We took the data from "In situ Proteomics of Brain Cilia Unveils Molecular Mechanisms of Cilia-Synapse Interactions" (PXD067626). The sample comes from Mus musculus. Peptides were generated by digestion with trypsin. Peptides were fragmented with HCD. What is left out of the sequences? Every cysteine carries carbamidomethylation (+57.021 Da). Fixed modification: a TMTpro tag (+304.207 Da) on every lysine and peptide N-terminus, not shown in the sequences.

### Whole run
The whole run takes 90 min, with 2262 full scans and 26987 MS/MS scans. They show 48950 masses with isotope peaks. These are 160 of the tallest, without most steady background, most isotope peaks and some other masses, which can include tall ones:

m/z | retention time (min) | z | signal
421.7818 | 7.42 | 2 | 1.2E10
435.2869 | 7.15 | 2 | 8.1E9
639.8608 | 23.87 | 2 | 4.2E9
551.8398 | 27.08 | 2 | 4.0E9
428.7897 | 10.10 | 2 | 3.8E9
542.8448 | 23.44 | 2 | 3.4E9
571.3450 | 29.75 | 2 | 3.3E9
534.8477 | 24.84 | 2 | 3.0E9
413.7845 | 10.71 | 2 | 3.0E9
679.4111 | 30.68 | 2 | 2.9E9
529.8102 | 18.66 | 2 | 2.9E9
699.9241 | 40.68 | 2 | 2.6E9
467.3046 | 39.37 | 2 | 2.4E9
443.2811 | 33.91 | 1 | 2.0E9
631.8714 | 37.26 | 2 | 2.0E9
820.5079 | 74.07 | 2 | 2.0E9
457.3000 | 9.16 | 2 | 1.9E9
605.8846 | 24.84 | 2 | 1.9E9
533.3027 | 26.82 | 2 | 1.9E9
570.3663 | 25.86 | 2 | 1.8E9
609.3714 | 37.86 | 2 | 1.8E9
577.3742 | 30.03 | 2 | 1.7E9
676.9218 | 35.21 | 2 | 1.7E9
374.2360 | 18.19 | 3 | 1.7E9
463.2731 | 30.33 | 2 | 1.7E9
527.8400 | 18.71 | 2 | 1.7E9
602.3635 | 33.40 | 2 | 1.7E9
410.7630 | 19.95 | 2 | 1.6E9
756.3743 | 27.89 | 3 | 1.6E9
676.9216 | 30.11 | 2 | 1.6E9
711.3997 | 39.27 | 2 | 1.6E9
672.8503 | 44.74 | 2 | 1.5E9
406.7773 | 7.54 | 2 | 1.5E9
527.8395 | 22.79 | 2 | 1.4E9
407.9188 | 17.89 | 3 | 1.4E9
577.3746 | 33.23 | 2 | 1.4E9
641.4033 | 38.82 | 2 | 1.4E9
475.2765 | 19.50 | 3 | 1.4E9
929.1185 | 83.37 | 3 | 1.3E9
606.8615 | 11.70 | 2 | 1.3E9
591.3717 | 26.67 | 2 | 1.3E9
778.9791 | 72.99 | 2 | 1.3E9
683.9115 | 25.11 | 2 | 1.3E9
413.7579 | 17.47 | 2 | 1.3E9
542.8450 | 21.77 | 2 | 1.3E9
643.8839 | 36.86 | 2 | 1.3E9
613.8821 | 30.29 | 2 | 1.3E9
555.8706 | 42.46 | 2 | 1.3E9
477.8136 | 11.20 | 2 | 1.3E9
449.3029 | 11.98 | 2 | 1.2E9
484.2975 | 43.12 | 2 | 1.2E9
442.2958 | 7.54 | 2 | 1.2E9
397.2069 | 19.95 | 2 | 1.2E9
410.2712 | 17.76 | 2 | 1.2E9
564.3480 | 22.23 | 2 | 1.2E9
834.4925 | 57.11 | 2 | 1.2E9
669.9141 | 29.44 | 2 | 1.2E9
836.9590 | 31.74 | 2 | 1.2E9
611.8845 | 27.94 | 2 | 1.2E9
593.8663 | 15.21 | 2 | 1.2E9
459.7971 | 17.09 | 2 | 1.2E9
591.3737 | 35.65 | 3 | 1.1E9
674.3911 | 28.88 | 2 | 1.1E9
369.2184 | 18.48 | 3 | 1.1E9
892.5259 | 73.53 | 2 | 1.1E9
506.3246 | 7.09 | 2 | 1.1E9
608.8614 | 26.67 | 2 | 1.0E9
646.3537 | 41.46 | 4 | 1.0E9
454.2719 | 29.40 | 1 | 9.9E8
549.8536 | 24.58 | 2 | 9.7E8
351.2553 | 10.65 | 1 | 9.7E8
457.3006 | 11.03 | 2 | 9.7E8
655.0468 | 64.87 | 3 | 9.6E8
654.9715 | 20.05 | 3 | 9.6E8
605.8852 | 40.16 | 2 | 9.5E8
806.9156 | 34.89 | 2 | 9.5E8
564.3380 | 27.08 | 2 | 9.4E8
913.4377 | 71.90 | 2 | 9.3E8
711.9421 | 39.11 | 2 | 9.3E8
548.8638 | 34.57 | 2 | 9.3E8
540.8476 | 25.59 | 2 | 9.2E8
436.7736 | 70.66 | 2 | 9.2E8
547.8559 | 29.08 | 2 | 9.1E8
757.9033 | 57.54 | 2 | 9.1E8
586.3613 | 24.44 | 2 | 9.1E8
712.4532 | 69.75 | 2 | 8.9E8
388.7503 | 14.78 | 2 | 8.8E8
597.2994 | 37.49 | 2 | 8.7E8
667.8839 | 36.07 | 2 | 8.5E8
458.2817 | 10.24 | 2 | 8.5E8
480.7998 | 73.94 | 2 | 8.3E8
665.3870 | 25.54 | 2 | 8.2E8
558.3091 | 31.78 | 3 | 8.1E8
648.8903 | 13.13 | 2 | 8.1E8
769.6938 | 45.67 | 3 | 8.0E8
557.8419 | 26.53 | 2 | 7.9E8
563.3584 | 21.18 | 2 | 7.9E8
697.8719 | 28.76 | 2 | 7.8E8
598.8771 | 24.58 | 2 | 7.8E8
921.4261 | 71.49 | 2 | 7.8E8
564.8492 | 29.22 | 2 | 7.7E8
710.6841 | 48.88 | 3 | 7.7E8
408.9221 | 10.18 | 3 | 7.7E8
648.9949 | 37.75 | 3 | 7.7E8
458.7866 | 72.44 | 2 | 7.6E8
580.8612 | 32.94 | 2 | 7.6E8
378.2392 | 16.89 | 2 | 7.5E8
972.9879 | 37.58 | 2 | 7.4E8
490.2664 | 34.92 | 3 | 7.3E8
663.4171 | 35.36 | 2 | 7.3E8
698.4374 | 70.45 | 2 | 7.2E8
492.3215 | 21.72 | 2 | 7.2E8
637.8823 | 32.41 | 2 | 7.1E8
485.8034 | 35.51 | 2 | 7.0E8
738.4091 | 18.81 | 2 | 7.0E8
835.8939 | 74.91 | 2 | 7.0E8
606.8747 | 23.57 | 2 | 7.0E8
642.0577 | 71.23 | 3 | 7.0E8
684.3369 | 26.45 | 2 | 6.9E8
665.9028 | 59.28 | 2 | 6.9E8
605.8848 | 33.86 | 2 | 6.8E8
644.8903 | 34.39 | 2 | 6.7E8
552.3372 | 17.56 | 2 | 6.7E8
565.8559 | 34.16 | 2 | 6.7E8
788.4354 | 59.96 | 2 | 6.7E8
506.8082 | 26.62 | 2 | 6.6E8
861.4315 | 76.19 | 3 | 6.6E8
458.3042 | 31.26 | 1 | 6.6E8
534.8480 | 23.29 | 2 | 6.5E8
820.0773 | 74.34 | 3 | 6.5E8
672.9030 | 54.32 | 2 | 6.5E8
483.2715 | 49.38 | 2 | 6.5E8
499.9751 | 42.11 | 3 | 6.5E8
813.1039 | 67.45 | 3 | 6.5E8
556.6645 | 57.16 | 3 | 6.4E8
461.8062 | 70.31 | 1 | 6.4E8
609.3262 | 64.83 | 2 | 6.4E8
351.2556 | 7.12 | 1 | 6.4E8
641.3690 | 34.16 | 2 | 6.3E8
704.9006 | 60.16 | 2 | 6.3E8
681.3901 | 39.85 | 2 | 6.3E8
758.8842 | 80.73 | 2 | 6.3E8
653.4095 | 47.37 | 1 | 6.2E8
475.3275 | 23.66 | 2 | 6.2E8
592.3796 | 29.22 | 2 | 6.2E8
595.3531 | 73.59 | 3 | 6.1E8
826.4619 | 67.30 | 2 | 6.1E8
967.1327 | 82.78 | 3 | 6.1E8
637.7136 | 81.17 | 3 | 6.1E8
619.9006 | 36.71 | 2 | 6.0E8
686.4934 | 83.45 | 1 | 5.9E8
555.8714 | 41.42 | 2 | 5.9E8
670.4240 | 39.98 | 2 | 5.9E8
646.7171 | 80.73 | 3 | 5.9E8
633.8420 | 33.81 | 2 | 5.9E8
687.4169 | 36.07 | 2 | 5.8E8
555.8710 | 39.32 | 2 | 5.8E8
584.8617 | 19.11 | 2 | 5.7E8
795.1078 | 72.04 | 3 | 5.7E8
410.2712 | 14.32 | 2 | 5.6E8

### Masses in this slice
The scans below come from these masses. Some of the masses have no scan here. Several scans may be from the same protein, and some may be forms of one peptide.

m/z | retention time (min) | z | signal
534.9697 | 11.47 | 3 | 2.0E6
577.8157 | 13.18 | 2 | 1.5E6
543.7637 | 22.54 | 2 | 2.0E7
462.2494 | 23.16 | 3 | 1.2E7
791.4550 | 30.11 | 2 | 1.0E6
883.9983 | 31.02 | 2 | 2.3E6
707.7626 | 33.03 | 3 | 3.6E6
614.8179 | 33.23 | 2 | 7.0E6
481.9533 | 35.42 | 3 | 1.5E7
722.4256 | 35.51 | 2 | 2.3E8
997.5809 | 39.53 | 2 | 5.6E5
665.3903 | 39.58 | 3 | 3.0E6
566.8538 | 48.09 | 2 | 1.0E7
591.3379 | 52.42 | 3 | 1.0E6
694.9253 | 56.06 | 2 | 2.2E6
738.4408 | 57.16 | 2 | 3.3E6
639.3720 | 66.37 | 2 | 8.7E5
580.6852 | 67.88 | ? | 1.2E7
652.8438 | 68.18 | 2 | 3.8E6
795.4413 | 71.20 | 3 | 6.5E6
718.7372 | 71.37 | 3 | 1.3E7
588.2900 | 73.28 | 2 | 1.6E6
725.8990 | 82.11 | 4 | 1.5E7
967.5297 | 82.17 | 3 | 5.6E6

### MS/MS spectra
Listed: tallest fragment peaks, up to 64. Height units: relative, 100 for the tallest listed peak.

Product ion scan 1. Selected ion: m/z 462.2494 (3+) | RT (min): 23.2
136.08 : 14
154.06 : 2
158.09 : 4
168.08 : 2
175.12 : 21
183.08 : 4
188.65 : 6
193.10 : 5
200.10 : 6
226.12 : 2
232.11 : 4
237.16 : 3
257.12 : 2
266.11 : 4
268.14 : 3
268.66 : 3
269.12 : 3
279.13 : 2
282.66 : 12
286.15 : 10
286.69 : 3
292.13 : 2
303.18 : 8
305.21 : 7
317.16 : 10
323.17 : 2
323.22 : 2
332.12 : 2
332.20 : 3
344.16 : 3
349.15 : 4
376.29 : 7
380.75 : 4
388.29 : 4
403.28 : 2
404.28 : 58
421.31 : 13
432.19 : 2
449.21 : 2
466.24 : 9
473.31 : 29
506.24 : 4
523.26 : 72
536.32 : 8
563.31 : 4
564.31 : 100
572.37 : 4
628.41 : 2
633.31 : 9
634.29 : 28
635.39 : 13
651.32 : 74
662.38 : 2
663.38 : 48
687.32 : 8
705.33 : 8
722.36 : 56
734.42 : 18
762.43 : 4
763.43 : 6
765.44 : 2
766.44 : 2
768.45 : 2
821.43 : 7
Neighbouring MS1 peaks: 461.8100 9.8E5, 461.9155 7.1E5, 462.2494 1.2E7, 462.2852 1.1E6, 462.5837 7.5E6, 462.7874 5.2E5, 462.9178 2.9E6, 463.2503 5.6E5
What it could be:
1. VCVAQGYQR, 0.99
Protein: Testican-2 (Spock2, Q9ER58)
What each peak is: 564.31 = b2, 651.32 = y5, 523.26 = y4, 404.28 = b1, 722.36 = y6, 663.38 = b3, 634.29 = y5-17, 175.12 = y1, 734.42 = b4, 136.08 = imm(Y), 635.39 = a3, 286.15 = y2-17, 466.24 = y3, 536.32 = a2, 303.18 = y2, 705.33 = y6-17, 305.21 = intact tag, 821.43 = y7, 376.29 = a1, 200.10 = internal AQ, 349.15 = internal QGY, 158.09 = y1-17, 506.24 = y4-17, 449.21 = y3-17, 292.13 = internal YQ, 257.12 = internal AQG

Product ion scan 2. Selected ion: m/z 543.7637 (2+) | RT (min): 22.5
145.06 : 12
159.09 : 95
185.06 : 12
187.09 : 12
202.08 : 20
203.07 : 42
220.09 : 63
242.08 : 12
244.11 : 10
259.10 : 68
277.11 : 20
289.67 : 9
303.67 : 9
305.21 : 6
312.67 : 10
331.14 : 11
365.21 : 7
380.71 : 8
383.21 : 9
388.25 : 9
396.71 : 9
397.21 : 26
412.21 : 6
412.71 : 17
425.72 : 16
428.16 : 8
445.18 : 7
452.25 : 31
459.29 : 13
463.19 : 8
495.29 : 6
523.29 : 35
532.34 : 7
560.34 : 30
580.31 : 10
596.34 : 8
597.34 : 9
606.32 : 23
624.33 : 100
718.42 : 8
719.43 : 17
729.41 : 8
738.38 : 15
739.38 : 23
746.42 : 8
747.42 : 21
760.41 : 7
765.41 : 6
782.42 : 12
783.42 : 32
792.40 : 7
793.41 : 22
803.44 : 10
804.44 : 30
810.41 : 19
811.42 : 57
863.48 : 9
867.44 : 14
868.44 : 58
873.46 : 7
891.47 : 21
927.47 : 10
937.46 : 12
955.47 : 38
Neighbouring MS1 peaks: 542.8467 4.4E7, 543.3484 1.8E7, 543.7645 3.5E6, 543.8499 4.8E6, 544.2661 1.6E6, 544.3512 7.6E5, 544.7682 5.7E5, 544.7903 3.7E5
What it could be:
1. M[Oxidation]ATWGSN, 0.99
Protein: Glutathione S-transferase Mu 7 (Gstm7, Q80W21)
What each peak is: 624.33 = b3, 159.09 = imm(W), 259.10 = y3-18, 220.09 = y2, 203.07 = y2-17, 523.29 = b2, 452.25 = b1, 560.34 = b3-64, 606.32 = b3-18, 277.11 = y3, 202.08 = y2-18, 810.41 = b4, 867.44 = b5, 459.29 = b2-64, 145.06 = internal GS, 782.42 = a4, 331.14 = internal WGS, 803.44 = b5-64, 244.11 = internal WG, 746.42 = b4-64, 596.34 = a3, 463.19 = y4, 445.18 = y4-18, 792.40 = b4-18, 305.21 = intact tag, 495.29 = a2

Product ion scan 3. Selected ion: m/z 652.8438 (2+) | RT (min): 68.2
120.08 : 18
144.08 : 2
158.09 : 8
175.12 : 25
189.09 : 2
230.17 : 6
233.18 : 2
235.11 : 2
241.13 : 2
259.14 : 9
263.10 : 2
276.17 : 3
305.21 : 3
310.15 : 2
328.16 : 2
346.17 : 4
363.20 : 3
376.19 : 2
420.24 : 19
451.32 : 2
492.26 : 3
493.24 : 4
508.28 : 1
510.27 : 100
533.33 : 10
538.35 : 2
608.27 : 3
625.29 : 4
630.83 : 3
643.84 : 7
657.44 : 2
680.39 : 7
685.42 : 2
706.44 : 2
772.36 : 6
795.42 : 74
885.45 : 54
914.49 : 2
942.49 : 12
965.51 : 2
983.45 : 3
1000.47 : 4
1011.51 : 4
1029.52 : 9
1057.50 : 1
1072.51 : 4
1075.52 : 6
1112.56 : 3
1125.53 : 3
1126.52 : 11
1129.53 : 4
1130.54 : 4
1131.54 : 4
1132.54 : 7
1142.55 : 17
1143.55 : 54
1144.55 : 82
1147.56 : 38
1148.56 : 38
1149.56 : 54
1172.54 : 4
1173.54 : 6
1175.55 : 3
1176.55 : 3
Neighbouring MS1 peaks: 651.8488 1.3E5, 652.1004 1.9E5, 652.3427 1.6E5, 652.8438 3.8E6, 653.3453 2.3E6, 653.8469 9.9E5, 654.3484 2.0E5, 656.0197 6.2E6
What it could be:
1. DLFDFSTR, 0.99
Protein: WD repeat-containing protein 18 (Wdr18, Q4VBE8)
What each peak is: 510.27 = y4, 795.42 = b4, 885.45 = y7, 175.12 = y1, 420.24 = b1, 120.08 = imm(F), 942.49 = b5, 533.33 = b2, 259.14 = y2-17, 1029.52 = b6, 158.09 = y1-17, 680.39 = b3, 643.84 = precursor-18(2+), 772.36 = y6, 625.29 = y5, 493.24 = y4-17, 346.17 = y3-17, 1011.51 = b6-18, 276.17 = y2, 492.26 = y4-18, 363.20 = y3, 608.27 = y5-17, 1112.56 = b7-18, 305.21 = intact tag, 263.10 = internal FD, 376.19 = internal LFD, 914.49 = a5, 189.09 = internal ST, 235.11 = internal FS

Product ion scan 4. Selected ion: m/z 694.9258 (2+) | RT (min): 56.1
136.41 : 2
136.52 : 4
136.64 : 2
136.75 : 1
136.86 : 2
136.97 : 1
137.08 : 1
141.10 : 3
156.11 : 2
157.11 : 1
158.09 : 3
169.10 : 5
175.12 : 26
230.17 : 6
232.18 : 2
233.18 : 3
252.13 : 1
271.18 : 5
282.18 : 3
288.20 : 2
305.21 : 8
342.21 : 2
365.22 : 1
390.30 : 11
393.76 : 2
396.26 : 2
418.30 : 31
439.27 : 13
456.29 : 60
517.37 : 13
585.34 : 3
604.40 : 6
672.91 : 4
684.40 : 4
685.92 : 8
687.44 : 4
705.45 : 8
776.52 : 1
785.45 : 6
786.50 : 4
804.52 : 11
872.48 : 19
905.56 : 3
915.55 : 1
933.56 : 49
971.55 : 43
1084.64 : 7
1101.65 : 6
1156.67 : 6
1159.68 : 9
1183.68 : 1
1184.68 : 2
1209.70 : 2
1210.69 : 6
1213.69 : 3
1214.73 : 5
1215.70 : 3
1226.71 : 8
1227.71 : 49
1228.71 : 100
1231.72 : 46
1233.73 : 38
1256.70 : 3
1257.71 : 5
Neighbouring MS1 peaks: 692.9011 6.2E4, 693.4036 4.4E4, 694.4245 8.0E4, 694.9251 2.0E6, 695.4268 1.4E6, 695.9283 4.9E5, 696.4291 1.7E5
What it could be:
1. IVSTVEPALR, 0.99
Protein: Phosphoglucomutase-1 (Pgm1, Q9D0F9)
What each peak is: 456.29 = y4, 933.56 = b6, 971.55 = y9, 418.30 = b1, 175.12 = y1, 872.48 = y8, 439.27 = y4-17, 517.37 = b2, 390.30 = a1, 804.52 = b5, 685.92 = precursor-18(2+), 705.45 = b4, 305.21 = intact tag, 785.45 = y7, 1101.65 = b8, 604.40 = b3, 169.10 = internal PA, 1214.73 = b9, 271.18 = y2-17, 687.44 = b4-18, 786.50 = b5-18, 684.40 = y6, 158.09 = y1-17, 282.18 = internal PAL, 905.56 = a6, 585.34 = y5, 141.10 = internal PA-28, 288.20 = y2, 342.21 = y3-17, 157.11 = y1-18, 776.52 = a5, 915.55 = b6-18

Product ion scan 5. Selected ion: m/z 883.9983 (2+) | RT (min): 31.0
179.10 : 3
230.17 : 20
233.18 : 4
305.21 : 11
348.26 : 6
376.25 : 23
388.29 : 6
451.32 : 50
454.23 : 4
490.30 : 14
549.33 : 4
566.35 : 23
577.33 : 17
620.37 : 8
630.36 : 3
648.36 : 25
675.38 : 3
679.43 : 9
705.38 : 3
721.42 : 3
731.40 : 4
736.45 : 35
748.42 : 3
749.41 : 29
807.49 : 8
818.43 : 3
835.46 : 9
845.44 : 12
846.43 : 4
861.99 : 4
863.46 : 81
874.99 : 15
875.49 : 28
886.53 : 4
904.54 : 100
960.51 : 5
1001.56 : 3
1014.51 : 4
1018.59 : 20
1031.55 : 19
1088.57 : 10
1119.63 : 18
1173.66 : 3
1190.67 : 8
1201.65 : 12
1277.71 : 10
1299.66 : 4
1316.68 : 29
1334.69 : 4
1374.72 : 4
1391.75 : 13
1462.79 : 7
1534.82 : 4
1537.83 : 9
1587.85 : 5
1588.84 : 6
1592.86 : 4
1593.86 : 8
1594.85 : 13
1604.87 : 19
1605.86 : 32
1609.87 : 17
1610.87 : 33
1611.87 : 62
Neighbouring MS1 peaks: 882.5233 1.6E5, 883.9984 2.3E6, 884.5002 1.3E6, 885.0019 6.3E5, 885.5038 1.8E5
What it could be:
1. ANSATNPAGLDK, 0.99
Protein: Testican-2 (Spock2, Q9ER58)
What each peak is: 904.54 = y6, 863.46 = b6, 451.32 = y1, 736.45 = y4, 749.41 = b5, 1316.68 = b11, 875.49 = precursor-17(2+), 648.36 = b4, 376.25 = b1, 566.35 = y2, 1018.59 = y7, 1031.55 = b8, 1119.63 = y8, 577.33 = b3, 874.99 = precursor-18(2+), 490.30 = b2, 1391.75 = y11, 1201.65 = b10, 845.44 = b6-18, 305.21 = intact tag, 1277.71 = y10, 1088.57 = b9, 679.43 = y3, 835.46 = a6, 620.37 = a4, 1190.67 = y9, 807.49 = y5, 348.26 = a1, 960.51 = b7, 886.53 = y6-18, 1014.51 = b8-17, 454.23 = internal PAGLD, 846.43 = b6-17, 731.40 = b5-18, 549.33 = a3, 1299.66 = b11-17, 1374.72 = y11-17, 1001.56 = y7-17, 1173.66 = y9-17, 721.42 = a5, 630.36 = b4-18

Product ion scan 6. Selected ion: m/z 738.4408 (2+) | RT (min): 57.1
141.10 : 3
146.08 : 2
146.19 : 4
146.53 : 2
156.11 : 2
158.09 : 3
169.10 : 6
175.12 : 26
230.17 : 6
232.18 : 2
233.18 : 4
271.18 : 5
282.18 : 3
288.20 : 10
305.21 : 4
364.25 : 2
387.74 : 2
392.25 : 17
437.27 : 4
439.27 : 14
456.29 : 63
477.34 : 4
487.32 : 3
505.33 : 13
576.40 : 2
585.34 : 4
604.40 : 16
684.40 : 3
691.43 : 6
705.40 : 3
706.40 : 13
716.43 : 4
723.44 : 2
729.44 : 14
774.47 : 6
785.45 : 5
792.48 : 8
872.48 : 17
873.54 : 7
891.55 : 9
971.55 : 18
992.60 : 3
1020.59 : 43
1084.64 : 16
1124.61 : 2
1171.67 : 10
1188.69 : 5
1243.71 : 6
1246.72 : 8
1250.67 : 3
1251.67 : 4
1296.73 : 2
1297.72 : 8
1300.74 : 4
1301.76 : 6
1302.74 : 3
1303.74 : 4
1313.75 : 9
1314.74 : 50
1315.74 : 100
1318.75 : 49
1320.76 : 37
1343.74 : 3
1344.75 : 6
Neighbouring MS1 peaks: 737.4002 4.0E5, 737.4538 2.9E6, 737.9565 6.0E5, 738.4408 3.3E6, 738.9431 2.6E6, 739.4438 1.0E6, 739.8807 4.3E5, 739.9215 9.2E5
Compared with scan 4, this peptide measures about 87.03 Da heavier. Recurring here: scan 4's y1, y2, y4, y5, y6, y7, y8 and y9. Moved by the same mass: that scan's b1 to 505.33 (b2 here), b2 to 604.40 (b3 here), b3 to 691.43 (b4 here), b4 to 792.48 (b5 here), b5 to 891.55 (b6 here).
What it could be:
1. SIVSTVEPALR, 0.99
Protein: Phosphoglucomutase-1 (Pgm1, Q9D0F9)
What each peak is: 456.29 = y4, 1020.59 = b7, 175.12 = y1, 971.55 = y9, 872.48 = y8, 392.25 = b1, 604.40 = b3, 1084.64 = y10, 729.44 = precursor-18(2+), 439.27 = y4-17, 505.33 = b2, 288.20 = y2, 891.55 = b6, 792.48 = b5, 873.54 = b6-18, 774.47 = b5-18, 169.10 = internal PA, 691.43 = b4, 1301.76 = b10, 271.18 = y2-17, 1188.69 = b9, 785.45 = y7, 305.21 = intact tag, 585.34 = y5, 477.34 = a2, 158.09 = y1-17, 282.18 = internal PAL, 141.10 = internal PA-28, 487.32 = b2-18, 684.40 = y6, 992.60 = a7, 576.40 = a3, 364.25 = a1

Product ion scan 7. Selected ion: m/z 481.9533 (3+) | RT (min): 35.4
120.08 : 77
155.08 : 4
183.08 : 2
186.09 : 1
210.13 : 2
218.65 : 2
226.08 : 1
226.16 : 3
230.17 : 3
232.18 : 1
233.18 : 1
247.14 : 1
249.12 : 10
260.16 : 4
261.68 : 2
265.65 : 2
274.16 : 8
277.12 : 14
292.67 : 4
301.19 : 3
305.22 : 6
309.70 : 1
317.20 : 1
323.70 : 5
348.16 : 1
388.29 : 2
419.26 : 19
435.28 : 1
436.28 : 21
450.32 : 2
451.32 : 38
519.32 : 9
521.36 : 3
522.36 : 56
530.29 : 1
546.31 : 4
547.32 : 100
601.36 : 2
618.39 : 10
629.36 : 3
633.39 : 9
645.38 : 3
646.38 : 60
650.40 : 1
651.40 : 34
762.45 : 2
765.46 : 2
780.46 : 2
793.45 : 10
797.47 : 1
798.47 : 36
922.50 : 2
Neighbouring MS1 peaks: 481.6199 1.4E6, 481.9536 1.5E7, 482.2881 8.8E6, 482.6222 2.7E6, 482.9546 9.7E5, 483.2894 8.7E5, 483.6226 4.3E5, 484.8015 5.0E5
What it could be:
1. NQVFEAK, 0.99
Protein: Glutathione S-transferase Mu 7 (Gstm7, Q80W21)
What each peak is: 547.32 = b2, 120.08 = imm(F), 646.38 = b3, 522.36 = y2, 451.32 = y1, 798.47 = y4, 651.40 = y3, 419.26 = b1, 277.12 = internal FE, 793.45 = b4, 249.12 = internal FE-28, 618.39 = a3, 633.39 = y3-18, 519.32 = a2, 305.22 = intact tag, 629.36 = b3-17, 226.16 = y1(2+), 922.50 = b5, 261.68 = y2(2+), 765.46 = a4, 780.46 = y4-18, 530.29 = b2-17, 317.20 = y3-18(2+), 247.14 = internal VF, 348.16 = internal FEA

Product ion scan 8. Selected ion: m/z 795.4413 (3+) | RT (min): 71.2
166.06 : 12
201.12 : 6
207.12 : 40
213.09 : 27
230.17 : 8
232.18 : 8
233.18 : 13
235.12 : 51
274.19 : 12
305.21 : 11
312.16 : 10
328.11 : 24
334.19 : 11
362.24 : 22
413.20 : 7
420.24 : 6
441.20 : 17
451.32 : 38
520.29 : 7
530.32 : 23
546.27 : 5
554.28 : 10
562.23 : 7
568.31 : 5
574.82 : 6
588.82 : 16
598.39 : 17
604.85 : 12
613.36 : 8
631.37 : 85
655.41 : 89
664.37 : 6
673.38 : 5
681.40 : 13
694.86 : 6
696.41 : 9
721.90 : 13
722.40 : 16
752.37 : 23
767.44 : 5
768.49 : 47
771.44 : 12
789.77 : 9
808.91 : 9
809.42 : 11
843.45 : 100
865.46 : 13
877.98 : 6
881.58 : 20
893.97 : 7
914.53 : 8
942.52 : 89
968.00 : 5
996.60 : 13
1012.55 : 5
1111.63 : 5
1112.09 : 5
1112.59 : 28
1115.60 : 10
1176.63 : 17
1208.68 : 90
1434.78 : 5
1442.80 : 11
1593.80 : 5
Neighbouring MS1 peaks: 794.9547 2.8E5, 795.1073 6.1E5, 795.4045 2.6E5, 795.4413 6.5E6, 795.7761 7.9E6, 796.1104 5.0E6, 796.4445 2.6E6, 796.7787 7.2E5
What it could be:
1. GPATPDVPHPDDLIGFK, 0.99
Protein: Superkiller complex protein 2 (Skic2, Q6NZR5)
What each peak is: 843.45 = b6, 1208.68 = y8, 655.41 = y3, 942.52 = b7, 631.37 = b4, 235.12 = internal PH, 768.49 = y4, 207.12 = internal PH-28, 451.32 = y1, 213.09 = internal PD, 328.11 = internal PDD, 752.37 = b12(2+), 530.32 = b3, 362.24 = b1, 881.58 = y5, 598.39 = y2, 1176.63 = b9, 441.20 = internal PDDL, 722.40 = y10(2+) iso1, 588.82 = b9(2+), 721.90 = y10(2+), 865.46 = b14(2+), 996.60 = y6, 604.85 = y8(2+), 771.44 = y11(2+), 334.19 = internal VPH, 305.21 = intact tag, 809.42 = b13(2+) iso1, 1442.80 = y10, 312.16 = internal PDV, 554.28 = internal PDDLI, 808.91 = b13(2+), 789.77 = precursor-17(3+), 613.36 = b4-18, 914.53 = a7, 893.97 = b15(2+), 562.23 = internal PHPDD, 413.20 = internal TPDV, 664.37 = y9-18(2+), 694.86 = b11(2+), 1111.63 = y7, 673.38 = y9(2+), 546.27 = internal PDVPH

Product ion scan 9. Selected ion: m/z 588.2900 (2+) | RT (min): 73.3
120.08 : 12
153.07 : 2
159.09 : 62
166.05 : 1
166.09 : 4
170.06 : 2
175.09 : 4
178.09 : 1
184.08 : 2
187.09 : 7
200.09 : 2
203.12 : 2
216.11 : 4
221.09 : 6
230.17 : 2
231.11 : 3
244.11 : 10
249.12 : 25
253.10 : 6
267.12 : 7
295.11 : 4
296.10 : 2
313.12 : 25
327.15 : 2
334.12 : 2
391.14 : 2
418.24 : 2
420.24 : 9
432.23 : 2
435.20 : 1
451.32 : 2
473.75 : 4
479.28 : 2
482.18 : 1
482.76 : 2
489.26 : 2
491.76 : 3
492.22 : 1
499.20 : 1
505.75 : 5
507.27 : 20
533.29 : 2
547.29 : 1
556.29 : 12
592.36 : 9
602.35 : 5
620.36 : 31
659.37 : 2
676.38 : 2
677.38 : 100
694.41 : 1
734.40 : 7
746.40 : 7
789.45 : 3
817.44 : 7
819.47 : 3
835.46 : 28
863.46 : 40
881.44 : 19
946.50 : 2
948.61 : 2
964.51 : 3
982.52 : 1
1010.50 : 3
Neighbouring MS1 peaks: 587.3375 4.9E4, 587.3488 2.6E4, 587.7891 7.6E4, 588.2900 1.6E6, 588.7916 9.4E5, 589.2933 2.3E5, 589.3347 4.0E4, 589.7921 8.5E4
What it could be:
1. DSLGWM[Oxidation]F, 0.50
2. DSIGWM[Oxidation]F, 0.50
Protein: Testican-2 (Spock2, Q9ER58) (or a close relative)
What each peak is, taking the likeliest candidate: 677.38 = b4, 159.09 = imm(W), 863.46 = b5, 620.36 = b3, 835.46 = a5, 249.12 = y2-64, 313.12 = y2, 507.27 = b2, 556.29 = precursor-64(2+), 120.08 = imm(F), 244.11 = internal GW, 592.36 = a3, 420.24 = b1, 602.35 = b3-18, 216.11 = internal GW-28, 295.11 = y2-18, 166.09 = y1, 1010.50 = b6, 334.12 = internal WM[Oxidation], 479.28 = a2, 391.14 = internal GWM[Oxidation], 489.26 = b2-18, 659.37 = b4-18, 946.50 = b6-64, 499.20 = y3, 492.22 = y4-64, 435.20 = y3-64

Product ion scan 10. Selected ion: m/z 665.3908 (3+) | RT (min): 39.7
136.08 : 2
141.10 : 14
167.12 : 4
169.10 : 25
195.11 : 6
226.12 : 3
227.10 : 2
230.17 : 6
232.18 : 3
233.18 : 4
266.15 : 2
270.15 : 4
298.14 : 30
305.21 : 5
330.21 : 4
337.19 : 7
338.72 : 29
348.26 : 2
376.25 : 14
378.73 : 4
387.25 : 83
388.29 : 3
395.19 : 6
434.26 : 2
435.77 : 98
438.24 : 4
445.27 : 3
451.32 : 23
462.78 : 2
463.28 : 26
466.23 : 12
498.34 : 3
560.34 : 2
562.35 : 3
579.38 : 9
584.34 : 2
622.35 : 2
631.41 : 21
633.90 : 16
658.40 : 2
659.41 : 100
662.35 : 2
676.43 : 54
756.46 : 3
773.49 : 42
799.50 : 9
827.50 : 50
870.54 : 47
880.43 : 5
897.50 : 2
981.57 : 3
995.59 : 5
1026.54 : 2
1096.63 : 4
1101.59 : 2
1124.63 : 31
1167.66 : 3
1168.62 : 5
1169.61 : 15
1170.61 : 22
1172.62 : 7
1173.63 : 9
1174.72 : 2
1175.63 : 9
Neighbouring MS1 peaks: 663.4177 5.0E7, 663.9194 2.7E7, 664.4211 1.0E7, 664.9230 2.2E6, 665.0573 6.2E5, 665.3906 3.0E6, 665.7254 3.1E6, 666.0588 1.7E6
What it could be:
1. ASPVPAPAEPPPQK, 0.99
Protein: Protein piccolo (Pclo, Q9QYX7)
What each peak is: 659.41 = b4, 435.77 = y5(2+), 387.25 = y4(2+), 676.43 = y3, 827.50 = b6, 870.54 = y5, 773.49 = y4, 1124.63 = b9, 298.14 = internal PAE, 338.72 = y3(2+), 463.28 = b2, 169.10 = internal PA, 451.32 = y1, 631.41 = a4, 141.10 = internal PA-28, 376.25 = b1, 466.23 = internal PAPAE, 579.38 = y2, 799.50 = a6, 337.19 = internal PAPA, 195.11 = internal PP, 395.19 = internal PAEP, 305.21 = intact tag, 995.59 = b8, 167.12 = internal PP-28, 378.73 = y4-17(2+), 1096.63 = a9, 330.21 = y3-17(2+), 226.12 = internal PQ, 562.35 = y2-17, 981.57 = y6-18, 445.27 = b2-18, 756.46 = b5, 1167.66 = y8, 348.26 = a1, 227.10 = internal EP, 560.34 = b3, 266.15 = internal PAP, 584.34 = y8(2+)

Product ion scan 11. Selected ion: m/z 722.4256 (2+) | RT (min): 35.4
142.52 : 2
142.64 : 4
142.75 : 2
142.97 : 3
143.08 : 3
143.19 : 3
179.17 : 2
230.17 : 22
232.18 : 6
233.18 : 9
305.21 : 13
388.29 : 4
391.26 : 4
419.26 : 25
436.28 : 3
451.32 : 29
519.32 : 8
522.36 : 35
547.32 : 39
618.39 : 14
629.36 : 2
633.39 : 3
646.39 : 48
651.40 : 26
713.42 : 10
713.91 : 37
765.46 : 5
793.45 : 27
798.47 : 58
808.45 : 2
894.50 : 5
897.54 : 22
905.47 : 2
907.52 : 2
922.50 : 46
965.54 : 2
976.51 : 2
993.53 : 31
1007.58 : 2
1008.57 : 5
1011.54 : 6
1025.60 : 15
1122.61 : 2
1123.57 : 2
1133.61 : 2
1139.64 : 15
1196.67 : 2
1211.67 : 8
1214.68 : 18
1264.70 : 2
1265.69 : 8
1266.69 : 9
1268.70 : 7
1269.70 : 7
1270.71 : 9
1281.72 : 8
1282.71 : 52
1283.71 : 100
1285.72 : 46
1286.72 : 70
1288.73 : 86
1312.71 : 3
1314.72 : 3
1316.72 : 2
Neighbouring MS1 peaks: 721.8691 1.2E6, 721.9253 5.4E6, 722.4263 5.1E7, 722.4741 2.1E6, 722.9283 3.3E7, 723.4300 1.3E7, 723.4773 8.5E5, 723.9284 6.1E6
Same neutral mass as scan 7, in a different charge state and at about the same time. Shared peaks include that scan's b2, b3, b4, b5, y1, y2, y3 and y4.
What it could be:
1. NQVFEAK, 0.99
Protein: Glutathione S-transferase Mu 7 (Gstm7, Q80W21)
What each peak is: 798.47 = y4, 646.39 = b3, 922.50 = b5, 547.32 = b2, 713.91 = precursor-17(2+), 522.36 = y2, 993.53 = b6, 451.32 = y1, 793.45 = b4, 651.40 = y3, 419.26 = b1, 897.54 = y5, 1025.60 = y6, 618.39 = a3, 305.21 = intact tag, 713.42 = precursor-18(2+), 519.32 = a2, 765.46 = a4, 1008.57 = y6-17, 894.50 = a5, 391.26 = a1, 633.39 = y3-18, 905.47 = b5-17, 965.54 = a6, 976.51 = b6-17, 1007.58 = y6-18, 629.36 = b3-17

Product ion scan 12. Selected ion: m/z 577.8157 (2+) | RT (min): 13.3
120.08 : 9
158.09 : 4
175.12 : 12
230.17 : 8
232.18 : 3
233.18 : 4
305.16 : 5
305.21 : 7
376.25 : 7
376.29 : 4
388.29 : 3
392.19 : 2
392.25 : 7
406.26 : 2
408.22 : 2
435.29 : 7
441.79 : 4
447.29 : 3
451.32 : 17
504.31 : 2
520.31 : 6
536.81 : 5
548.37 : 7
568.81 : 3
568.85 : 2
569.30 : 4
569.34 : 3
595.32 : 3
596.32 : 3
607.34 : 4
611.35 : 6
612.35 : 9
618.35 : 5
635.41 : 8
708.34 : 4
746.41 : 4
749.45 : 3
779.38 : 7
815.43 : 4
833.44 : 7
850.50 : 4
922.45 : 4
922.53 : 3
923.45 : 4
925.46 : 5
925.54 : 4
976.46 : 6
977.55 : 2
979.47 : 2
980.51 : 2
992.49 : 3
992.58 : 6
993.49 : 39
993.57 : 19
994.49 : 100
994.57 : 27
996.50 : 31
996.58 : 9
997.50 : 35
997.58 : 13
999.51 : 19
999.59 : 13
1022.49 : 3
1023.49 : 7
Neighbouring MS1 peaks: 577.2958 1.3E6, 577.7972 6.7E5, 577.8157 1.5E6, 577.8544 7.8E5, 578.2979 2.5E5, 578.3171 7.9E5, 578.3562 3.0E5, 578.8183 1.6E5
What it could be:
1. AAGNQSFR, 0.90
Protein: Isoform 2 of Mitochondrial import receptor subunit TOM34 (Tomm34, Q9CYG7-2)
What each peak is: 175.12 = y1, 120.08 = imm(F), 376.25 = b1, 305.21 = intact tag, 779.38 = y7, 833.44 = b6, 305.16 = y2-17, 618.35 = b4, 158.09 = y1-17, 746.41 = b5, 569.30 = precursor-17(2+), 815.43 = b6-18, 708.34 = y6, 447.29 = b2, 568.81 = precursor-18(2+), 504.31 = b3, 392.19 = y3-17, 980.51 = b7

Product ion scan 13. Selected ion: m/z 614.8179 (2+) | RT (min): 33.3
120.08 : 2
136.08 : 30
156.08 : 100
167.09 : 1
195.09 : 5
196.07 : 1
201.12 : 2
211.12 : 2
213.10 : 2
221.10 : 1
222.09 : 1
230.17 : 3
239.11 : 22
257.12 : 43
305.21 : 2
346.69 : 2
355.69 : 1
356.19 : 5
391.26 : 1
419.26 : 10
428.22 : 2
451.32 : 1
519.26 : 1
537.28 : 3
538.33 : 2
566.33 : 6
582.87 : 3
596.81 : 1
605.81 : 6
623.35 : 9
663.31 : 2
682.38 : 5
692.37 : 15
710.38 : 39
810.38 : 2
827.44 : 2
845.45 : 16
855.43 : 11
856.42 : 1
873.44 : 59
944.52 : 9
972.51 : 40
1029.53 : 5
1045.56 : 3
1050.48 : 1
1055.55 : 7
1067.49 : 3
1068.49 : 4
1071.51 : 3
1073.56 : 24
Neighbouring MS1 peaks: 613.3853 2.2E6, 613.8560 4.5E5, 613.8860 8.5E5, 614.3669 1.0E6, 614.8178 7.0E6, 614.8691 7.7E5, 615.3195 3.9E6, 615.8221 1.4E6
What it could be:
1. NFGSYVTH, 0.99
Protein: Dynein light chain 1, cytoplasmic (Dynll1, P63168) (or a close relative)
What each peak is: 156.08 = y1, 873.44 = b5, 257.12 = y2, 972.51 = b6, 710.38 = b4, 136.08 = imm(Y), 1073.56 = b7, 239.11 = y2-18, 845.45 = a5, 692.37 = b4-18, 855.43 = b5-18, 419.26 = b1, 623.35 = b3, 944.52 = a6, 1055.55 = b7-18, 566.33 = b2, 605.81 = precursor-18(2+), 682.38 = a4, 356.19 = y3, 1045.56 = a7, 120.08 = imm(F), 201.12 = internal VT, 810.38 = y7, 305.21 = intact tag, 538.33 = a2, 663.31 = y6, 519.26 = y4, 856.42 = b5-17, 391.26 = a1

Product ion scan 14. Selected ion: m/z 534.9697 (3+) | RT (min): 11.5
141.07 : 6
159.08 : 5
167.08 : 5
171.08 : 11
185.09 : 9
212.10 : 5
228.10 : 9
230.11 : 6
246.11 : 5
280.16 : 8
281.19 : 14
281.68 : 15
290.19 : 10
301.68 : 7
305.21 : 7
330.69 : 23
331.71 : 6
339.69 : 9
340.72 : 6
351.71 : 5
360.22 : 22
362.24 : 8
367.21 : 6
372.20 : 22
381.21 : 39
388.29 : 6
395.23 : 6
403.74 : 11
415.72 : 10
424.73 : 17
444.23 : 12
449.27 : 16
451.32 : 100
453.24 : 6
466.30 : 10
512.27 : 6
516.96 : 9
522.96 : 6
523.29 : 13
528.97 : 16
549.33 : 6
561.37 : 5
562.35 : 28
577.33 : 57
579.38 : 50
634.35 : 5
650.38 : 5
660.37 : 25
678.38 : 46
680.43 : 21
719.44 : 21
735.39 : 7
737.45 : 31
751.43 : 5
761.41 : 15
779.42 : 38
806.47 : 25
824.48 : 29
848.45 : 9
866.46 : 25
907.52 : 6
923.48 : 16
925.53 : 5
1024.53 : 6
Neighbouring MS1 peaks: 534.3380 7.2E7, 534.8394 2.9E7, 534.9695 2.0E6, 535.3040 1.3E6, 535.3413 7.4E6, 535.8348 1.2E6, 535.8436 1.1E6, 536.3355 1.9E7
What it could be:
1. GSQTTSGTQK, 0.99
Protein: Protein piccolo (Pclo, Q9QYX7)
What each peak is: 451.32 = y1, 577.33 = b3, 579.38 = y2, 678.38 = b4, 779.42 = b5, 737.45 = y4, 824.48 = y5, 562.35 = y2-17, 806.47 = y5-18, 660.37 = b4-18, 866.46 = b6, 360.22 = y4-18(2+), 719.44 = y4-18, 680.43 = y3, 923.48 = b7, 449.27 = b2, 528.97 = precursor-18(3+), 281.68 = y2-17(2+), 761.41 = b5-18, 403.74 = y5-18(2+), 290.19 = y2(2+), 228.10 = internal TSG-18, 848.45 = b6-18, 362.24 = b1, 305.21 = intact tag, 141.07 = internal GT-18, 340.72 = y3(2+), 907.52 = y6-18, 230.11 = internal QT, 1024.53 = b8, 331.71 = y3-18(2+), 549.33 = a3, 212.10 = internal QT-18, 159.08 = internal GT, 246.11 = internal TSG, 561.37 = y2-18, 650.38 = a4, 751.43 = a5, 925.53 = y6

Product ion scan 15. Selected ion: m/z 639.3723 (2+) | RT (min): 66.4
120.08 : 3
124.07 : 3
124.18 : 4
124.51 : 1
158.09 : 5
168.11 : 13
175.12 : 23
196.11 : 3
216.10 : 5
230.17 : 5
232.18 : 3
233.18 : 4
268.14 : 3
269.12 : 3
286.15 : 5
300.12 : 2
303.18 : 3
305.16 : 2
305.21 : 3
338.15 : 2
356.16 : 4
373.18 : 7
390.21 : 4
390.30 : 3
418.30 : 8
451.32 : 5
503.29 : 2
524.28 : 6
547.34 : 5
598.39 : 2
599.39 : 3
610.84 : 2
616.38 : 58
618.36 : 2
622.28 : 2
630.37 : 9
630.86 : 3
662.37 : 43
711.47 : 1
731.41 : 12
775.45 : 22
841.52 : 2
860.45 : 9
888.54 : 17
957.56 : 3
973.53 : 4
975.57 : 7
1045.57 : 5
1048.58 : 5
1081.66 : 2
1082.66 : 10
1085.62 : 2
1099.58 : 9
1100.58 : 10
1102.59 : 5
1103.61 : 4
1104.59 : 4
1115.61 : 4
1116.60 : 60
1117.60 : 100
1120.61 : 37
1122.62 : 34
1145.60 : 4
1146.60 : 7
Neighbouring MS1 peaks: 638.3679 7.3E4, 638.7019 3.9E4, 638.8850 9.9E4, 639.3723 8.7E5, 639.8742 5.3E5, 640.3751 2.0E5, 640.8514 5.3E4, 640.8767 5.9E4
What it could be:
1. LEDLLSQR, 0.99
Protein: Intraflagellar transport protein 56 (Ift56, Q8BS45)
What each peak is: 616.38 = y5, 662.37 = b3, 175.12 = y1, 775.45 = b4, 888.54 = b5, 731.41 = y6, 630.37 = precursor-18(2+), 860.45 = y7, 418.30 = b1, 373.18 = y3-17, 975.57 = b6, 547.34 = b2, 158.09 = y1-17, 286.15 = y2-17, 390.21 = y3, 957.56 = b6-18, 305.21 = intact tag, 303.18 = y2, 630.86 = precursor-17(2+), 390.30 = a1, 503.29 = y4, 1085.62 = b7-18

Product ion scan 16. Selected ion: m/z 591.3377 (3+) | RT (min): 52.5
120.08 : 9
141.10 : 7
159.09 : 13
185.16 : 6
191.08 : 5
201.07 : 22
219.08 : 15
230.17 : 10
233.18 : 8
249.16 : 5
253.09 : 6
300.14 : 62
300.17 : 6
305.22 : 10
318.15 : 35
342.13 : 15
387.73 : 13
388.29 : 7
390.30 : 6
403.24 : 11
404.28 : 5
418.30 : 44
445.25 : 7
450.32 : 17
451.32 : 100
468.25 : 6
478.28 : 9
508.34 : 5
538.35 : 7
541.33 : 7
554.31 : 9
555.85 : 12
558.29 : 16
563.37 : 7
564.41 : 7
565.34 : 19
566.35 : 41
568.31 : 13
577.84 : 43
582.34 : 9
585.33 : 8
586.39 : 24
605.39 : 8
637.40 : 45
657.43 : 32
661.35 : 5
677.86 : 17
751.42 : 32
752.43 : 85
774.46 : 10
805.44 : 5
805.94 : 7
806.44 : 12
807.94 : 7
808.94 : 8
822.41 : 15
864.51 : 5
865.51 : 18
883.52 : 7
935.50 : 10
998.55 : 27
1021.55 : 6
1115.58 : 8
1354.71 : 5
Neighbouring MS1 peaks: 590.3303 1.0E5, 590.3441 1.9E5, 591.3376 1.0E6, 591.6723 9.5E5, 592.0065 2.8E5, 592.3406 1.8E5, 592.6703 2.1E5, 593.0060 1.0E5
What it could be:
1. LPAAPEDHWK, 0.99
Protein: Rhomboid-related protein 3 (Rhbdl3, P58873)
What each peak is: 451.32 = y1, 637.40 = y2, 418.30 = b1, 657.43 = b4, 998.55 = b7, 586.39 = b3, 865.51 = b6-18, 677.86 = y9(2+), 558.29 = y6(2+), 342.13 = internal PED, 387.73 = y3(2+), 159.09 = imm(W), 568.31 = b8(2+), 774.46 = y3, 305.22 = intact tag, 585.33 = precursor-18(3+), 1115.58 = y6, 883.52 = b6, 445.25 = y4(2+), 390.30 = a1, 661.35 = b9(2+), 1354.71 = y9

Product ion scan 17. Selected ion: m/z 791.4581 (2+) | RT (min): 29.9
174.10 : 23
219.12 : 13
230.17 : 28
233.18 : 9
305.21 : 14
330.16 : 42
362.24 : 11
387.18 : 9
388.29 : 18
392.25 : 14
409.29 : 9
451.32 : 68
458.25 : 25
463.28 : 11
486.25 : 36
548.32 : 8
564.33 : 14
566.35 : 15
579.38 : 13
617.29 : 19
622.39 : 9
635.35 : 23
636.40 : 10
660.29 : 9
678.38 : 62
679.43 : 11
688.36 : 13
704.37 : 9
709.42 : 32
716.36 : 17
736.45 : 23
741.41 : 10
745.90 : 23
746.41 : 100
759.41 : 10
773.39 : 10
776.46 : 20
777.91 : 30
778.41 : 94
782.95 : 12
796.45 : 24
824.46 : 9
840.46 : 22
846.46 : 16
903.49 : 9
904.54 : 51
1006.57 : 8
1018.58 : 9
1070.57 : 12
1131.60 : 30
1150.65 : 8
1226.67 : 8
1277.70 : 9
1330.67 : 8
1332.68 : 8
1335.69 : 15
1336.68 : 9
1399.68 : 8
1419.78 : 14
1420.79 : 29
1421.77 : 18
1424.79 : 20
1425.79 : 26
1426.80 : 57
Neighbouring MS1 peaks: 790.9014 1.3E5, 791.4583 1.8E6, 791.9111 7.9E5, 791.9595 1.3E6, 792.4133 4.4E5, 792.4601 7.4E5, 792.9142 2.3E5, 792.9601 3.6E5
Relative to scan 5, the neutral mass is about 185.08 Da lighter. Recurring here: scan 5's y1, y2, y3, y4, y6 and y7. Shifted by that mass: scan 5's b3 to 392.25 (b1 here), b4 to 463.28 (b2 here), b5 to 564.33 (b3 here), b6 to 678.38 (b4 here), b8 to 846.46 (b6 here).
What it could be:
1. SATNPAGLDK, 0.99
Protein: Testican-2 (Spock2, Q9ER58)
What each peak is: 451.32 = y1, 678.38 = b4, 904.54 = y6, 1131.60 = b9, 736.45 = y4, 846.46 = b6, 566.35 = y2, 392.25 = b1, 305.21 = intact tag, 564.33 = b3, 782.95 = precursor-17(2+), 463.28 = b2, 679.43 = y3, 903.49 = b7, 1018.58 = y7

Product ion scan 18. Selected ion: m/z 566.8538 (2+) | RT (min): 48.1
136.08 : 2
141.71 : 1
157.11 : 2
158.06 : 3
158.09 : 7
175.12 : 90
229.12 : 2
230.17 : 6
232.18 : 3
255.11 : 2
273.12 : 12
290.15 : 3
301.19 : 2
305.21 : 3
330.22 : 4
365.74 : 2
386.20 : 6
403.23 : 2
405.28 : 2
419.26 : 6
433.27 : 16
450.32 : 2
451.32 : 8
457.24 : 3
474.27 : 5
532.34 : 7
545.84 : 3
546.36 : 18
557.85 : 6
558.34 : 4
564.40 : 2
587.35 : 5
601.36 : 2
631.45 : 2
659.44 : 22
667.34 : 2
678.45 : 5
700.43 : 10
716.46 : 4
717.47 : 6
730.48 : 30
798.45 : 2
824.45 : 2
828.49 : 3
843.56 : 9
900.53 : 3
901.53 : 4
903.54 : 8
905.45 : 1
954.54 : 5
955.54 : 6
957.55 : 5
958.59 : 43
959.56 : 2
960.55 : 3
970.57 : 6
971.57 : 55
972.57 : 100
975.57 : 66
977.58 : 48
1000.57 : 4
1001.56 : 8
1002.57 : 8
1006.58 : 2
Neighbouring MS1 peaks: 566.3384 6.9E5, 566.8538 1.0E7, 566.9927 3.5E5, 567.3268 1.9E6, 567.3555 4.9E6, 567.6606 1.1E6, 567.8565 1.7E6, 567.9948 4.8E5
What it could be:
1. QLLALDR, 0.99
Protein: Dual specificity protein phosphatase 26 (Dusp26, Q9D700)
What each peak is: 175.12 = y1, 958.59 = b6, 730.48 = b4, 659.44 = b3, 546.36 = b2, 433.27 = b1, 273.12 = y2-17, 700.43 = y6, 843.56 = b5, 158.09 = y1-17, 386.20 = y3-17, 557.85 = precursor-18(2+), 587.35 = y5, 474.27 = y4, 558.34 = precursor-17(2+), 457.24 = y4-17, 305.21 = intact tag, 290.15 = y2, 405.28 = a1, 631.45 = a3, 229.12 = internal LD, 403.23 = y3, 157.11 = y1-18

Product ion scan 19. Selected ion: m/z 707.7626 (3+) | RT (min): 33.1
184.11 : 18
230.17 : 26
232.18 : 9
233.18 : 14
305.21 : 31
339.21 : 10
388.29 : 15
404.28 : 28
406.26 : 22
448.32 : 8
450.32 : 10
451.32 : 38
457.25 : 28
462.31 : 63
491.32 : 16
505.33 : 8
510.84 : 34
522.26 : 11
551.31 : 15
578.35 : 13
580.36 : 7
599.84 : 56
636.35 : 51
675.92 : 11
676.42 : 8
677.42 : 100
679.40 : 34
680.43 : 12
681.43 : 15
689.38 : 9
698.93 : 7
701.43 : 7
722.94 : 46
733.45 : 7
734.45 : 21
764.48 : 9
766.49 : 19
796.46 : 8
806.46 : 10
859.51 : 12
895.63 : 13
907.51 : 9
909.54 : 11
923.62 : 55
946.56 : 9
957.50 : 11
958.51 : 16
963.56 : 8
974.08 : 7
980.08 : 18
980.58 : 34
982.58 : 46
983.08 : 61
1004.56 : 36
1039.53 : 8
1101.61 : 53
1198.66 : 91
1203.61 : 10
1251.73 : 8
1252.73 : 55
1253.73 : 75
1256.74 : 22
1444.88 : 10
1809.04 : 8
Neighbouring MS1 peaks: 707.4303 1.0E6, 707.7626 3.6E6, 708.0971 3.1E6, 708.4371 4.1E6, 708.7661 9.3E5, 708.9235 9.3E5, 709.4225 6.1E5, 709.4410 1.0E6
What it could be:
1. VSKPPPTEPEK, 0.99
Protein: Protein piccolo (Pclo, Q9QYX7)
What each peak is: 677.42 = y3, 1198.66 = y8, 462.31 = b3(2+), 599.84 = y8(2+), 923.62 = b3, 1101.61 = y7, 722.94 = b8(2+), 451.32 = y1, 1004.56 = y6, 510.84 = b4(2+), 305.21 = intact tag, 404.28 = b1, 491.32 = b2, 551.31 = y7(2+), 895.63 = a3, 859.51 = y10(2+), 522.26 = internal PPPTE, 806.46 = y4, 1444.88 = b8, 339.21 = y3(2+), 907.51 = y5, 580.36 = y2

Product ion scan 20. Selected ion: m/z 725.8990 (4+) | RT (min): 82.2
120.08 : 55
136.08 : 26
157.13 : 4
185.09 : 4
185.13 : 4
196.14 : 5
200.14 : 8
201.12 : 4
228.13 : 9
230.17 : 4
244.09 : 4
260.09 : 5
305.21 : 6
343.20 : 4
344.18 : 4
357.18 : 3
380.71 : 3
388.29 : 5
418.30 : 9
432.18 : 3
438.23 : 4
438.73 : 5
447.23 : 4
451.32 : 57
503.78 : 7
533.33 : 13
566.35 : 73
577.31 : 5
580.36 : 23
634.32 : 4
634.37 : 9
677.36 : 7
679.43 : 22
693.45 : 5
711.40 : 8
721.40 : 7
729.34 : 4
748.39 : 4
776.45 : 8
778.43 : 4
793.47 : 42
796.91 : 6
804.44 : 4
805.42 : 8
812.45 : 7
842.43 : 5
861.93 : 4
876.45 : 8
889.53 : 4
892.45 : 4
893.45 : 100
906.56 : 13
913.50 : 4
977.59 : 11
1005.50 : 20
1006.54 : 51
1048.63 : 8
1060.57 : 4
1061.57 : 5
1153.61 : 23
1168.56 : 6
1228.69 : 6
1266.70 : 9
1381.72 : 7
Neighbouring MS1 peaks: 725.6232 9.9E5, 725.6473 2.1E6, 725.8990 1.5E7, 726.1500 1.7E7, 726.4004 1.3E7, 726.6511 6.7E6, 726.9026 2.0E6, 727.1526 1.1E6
What it could be:
1. LDTSGDLFLDQTELAAINLDK, 0.99
Protein: Testican-2 (Spock2, Q9ER58)
What each peak is: 893.45 = b6, 566.35 = y2, 451.32 = y1, 120.08 = imm(F), 1006.54 = b7, 793.47 = y4, 1153.61 = b8, 679.43 = y3, 906.56 = y5, 533.33 = b2, 977.59 = y6, 228.13 = internal IN, 634.37 = b3, 1266.70 = b9, 418.30 = b1, 200.14 = internal IN-28, 1048.63 = y7, 776.45 = y4-17, 1381.72 = b10, 721.40 = b4, 305.21 = intact tag, 260.09 = internal SGD, 344.18 = internal TEL, 244.09 = internal DQ, 157.13 = internal LA-28, 778.43 = b5, 889.53 = y5-17, 185.13 = internal LA, 357.18 = internal LDQ

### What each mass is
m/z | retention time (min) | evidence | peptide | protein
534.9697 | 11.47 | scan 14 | GSQTTSGTQK | Pclo
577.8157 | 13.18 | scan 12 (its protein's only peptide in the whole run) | AAGNQSFR | Tomm34 (rests on one peptide)
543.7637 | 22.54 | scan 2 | M[Oxidation]ATWGSN | Gstm7
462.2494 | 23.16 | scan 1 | VCVAQGYQR | Spock2
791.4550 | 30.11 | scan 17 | SATNPAGLDK | Spock2
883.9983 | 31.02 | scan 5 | ANSATNPAGLDK | Spock2
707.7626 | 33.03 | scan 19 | VSKPPPTEPEK | Pclo
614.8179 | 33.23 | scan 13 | NFGSYVTH | Dynll1 (or a close relative)
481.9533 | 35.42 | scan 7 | NQVFEAK | Gstm7
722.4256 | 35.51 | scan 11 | NQVFEAK | Gstm7
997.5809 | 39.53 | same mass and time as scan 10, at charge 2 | ASPVPAPAEPPPQK | Pclo
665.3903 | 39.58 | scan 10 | ASPVPAPAEPPPQK | Pclo
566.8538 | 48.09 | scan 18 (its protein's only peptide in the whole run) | QLLALDR | Dusp26 (rests on one peptide)
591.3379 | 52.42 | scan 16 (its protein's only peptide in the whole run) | LPAAPEDHWK | Rhbdl3 (rests on one peptide)
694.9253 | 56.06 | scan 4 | IVSTVEPALR | Pgm1
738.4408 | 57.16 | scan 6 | SIVSTVEPALR | Pgm1
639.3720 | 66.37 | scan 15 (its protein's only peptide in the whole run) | LEDLLSQR | Ift56 (rests on one peptide)
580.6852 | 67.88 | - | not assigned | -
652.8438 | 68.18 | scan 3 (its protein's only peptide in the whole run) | DLFDFSTR | Wdr18 (rests on one peptide)
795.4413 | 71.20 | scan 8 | GPATPDVPHPDDLIGFK | Skic2
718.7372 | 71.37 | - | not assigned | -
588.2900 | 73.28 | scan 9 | DSLGWM[Oxidation]F (I or L uncertain) | Spock2 (or a close relative)
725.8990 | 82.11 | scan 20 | LDTSGDLFLDQTELAAINLDK | Spock2
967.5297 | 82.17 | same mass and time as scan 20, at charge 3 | LDTSGDLFLDQTELAAINLDK | Spock2

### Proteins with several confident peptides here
- Scans 1, 5, 9, 17 and 20: 5 peptides of Testican-2 (Spock2, Q9ER58). These scans cover residues 100-108, 228-239, 247-253 and 256-276 of its 423 residues. 1 of the peptides could also come from a close relative.
- Scans 2, 7 and 11: 2 peptides of Glutathione S-transferase Mu 7 (Gstm7, Q80W21). These scans cover residues 167-173 and 212-218 of its 218 residues.
- Scans 4 and 6: 2 peptides of Phosphoglucomutase-1 (Pgm1, Q9D0F9). These scans cover residues 42-52 of its 562 residues.
- Scans 10, 14 and 19: 3 peptides of Protein piccolo (Pclo, Q9QYX7). These scans cover residues 970-980, 1072-1085 and 3637-3646 of its 5068 residues.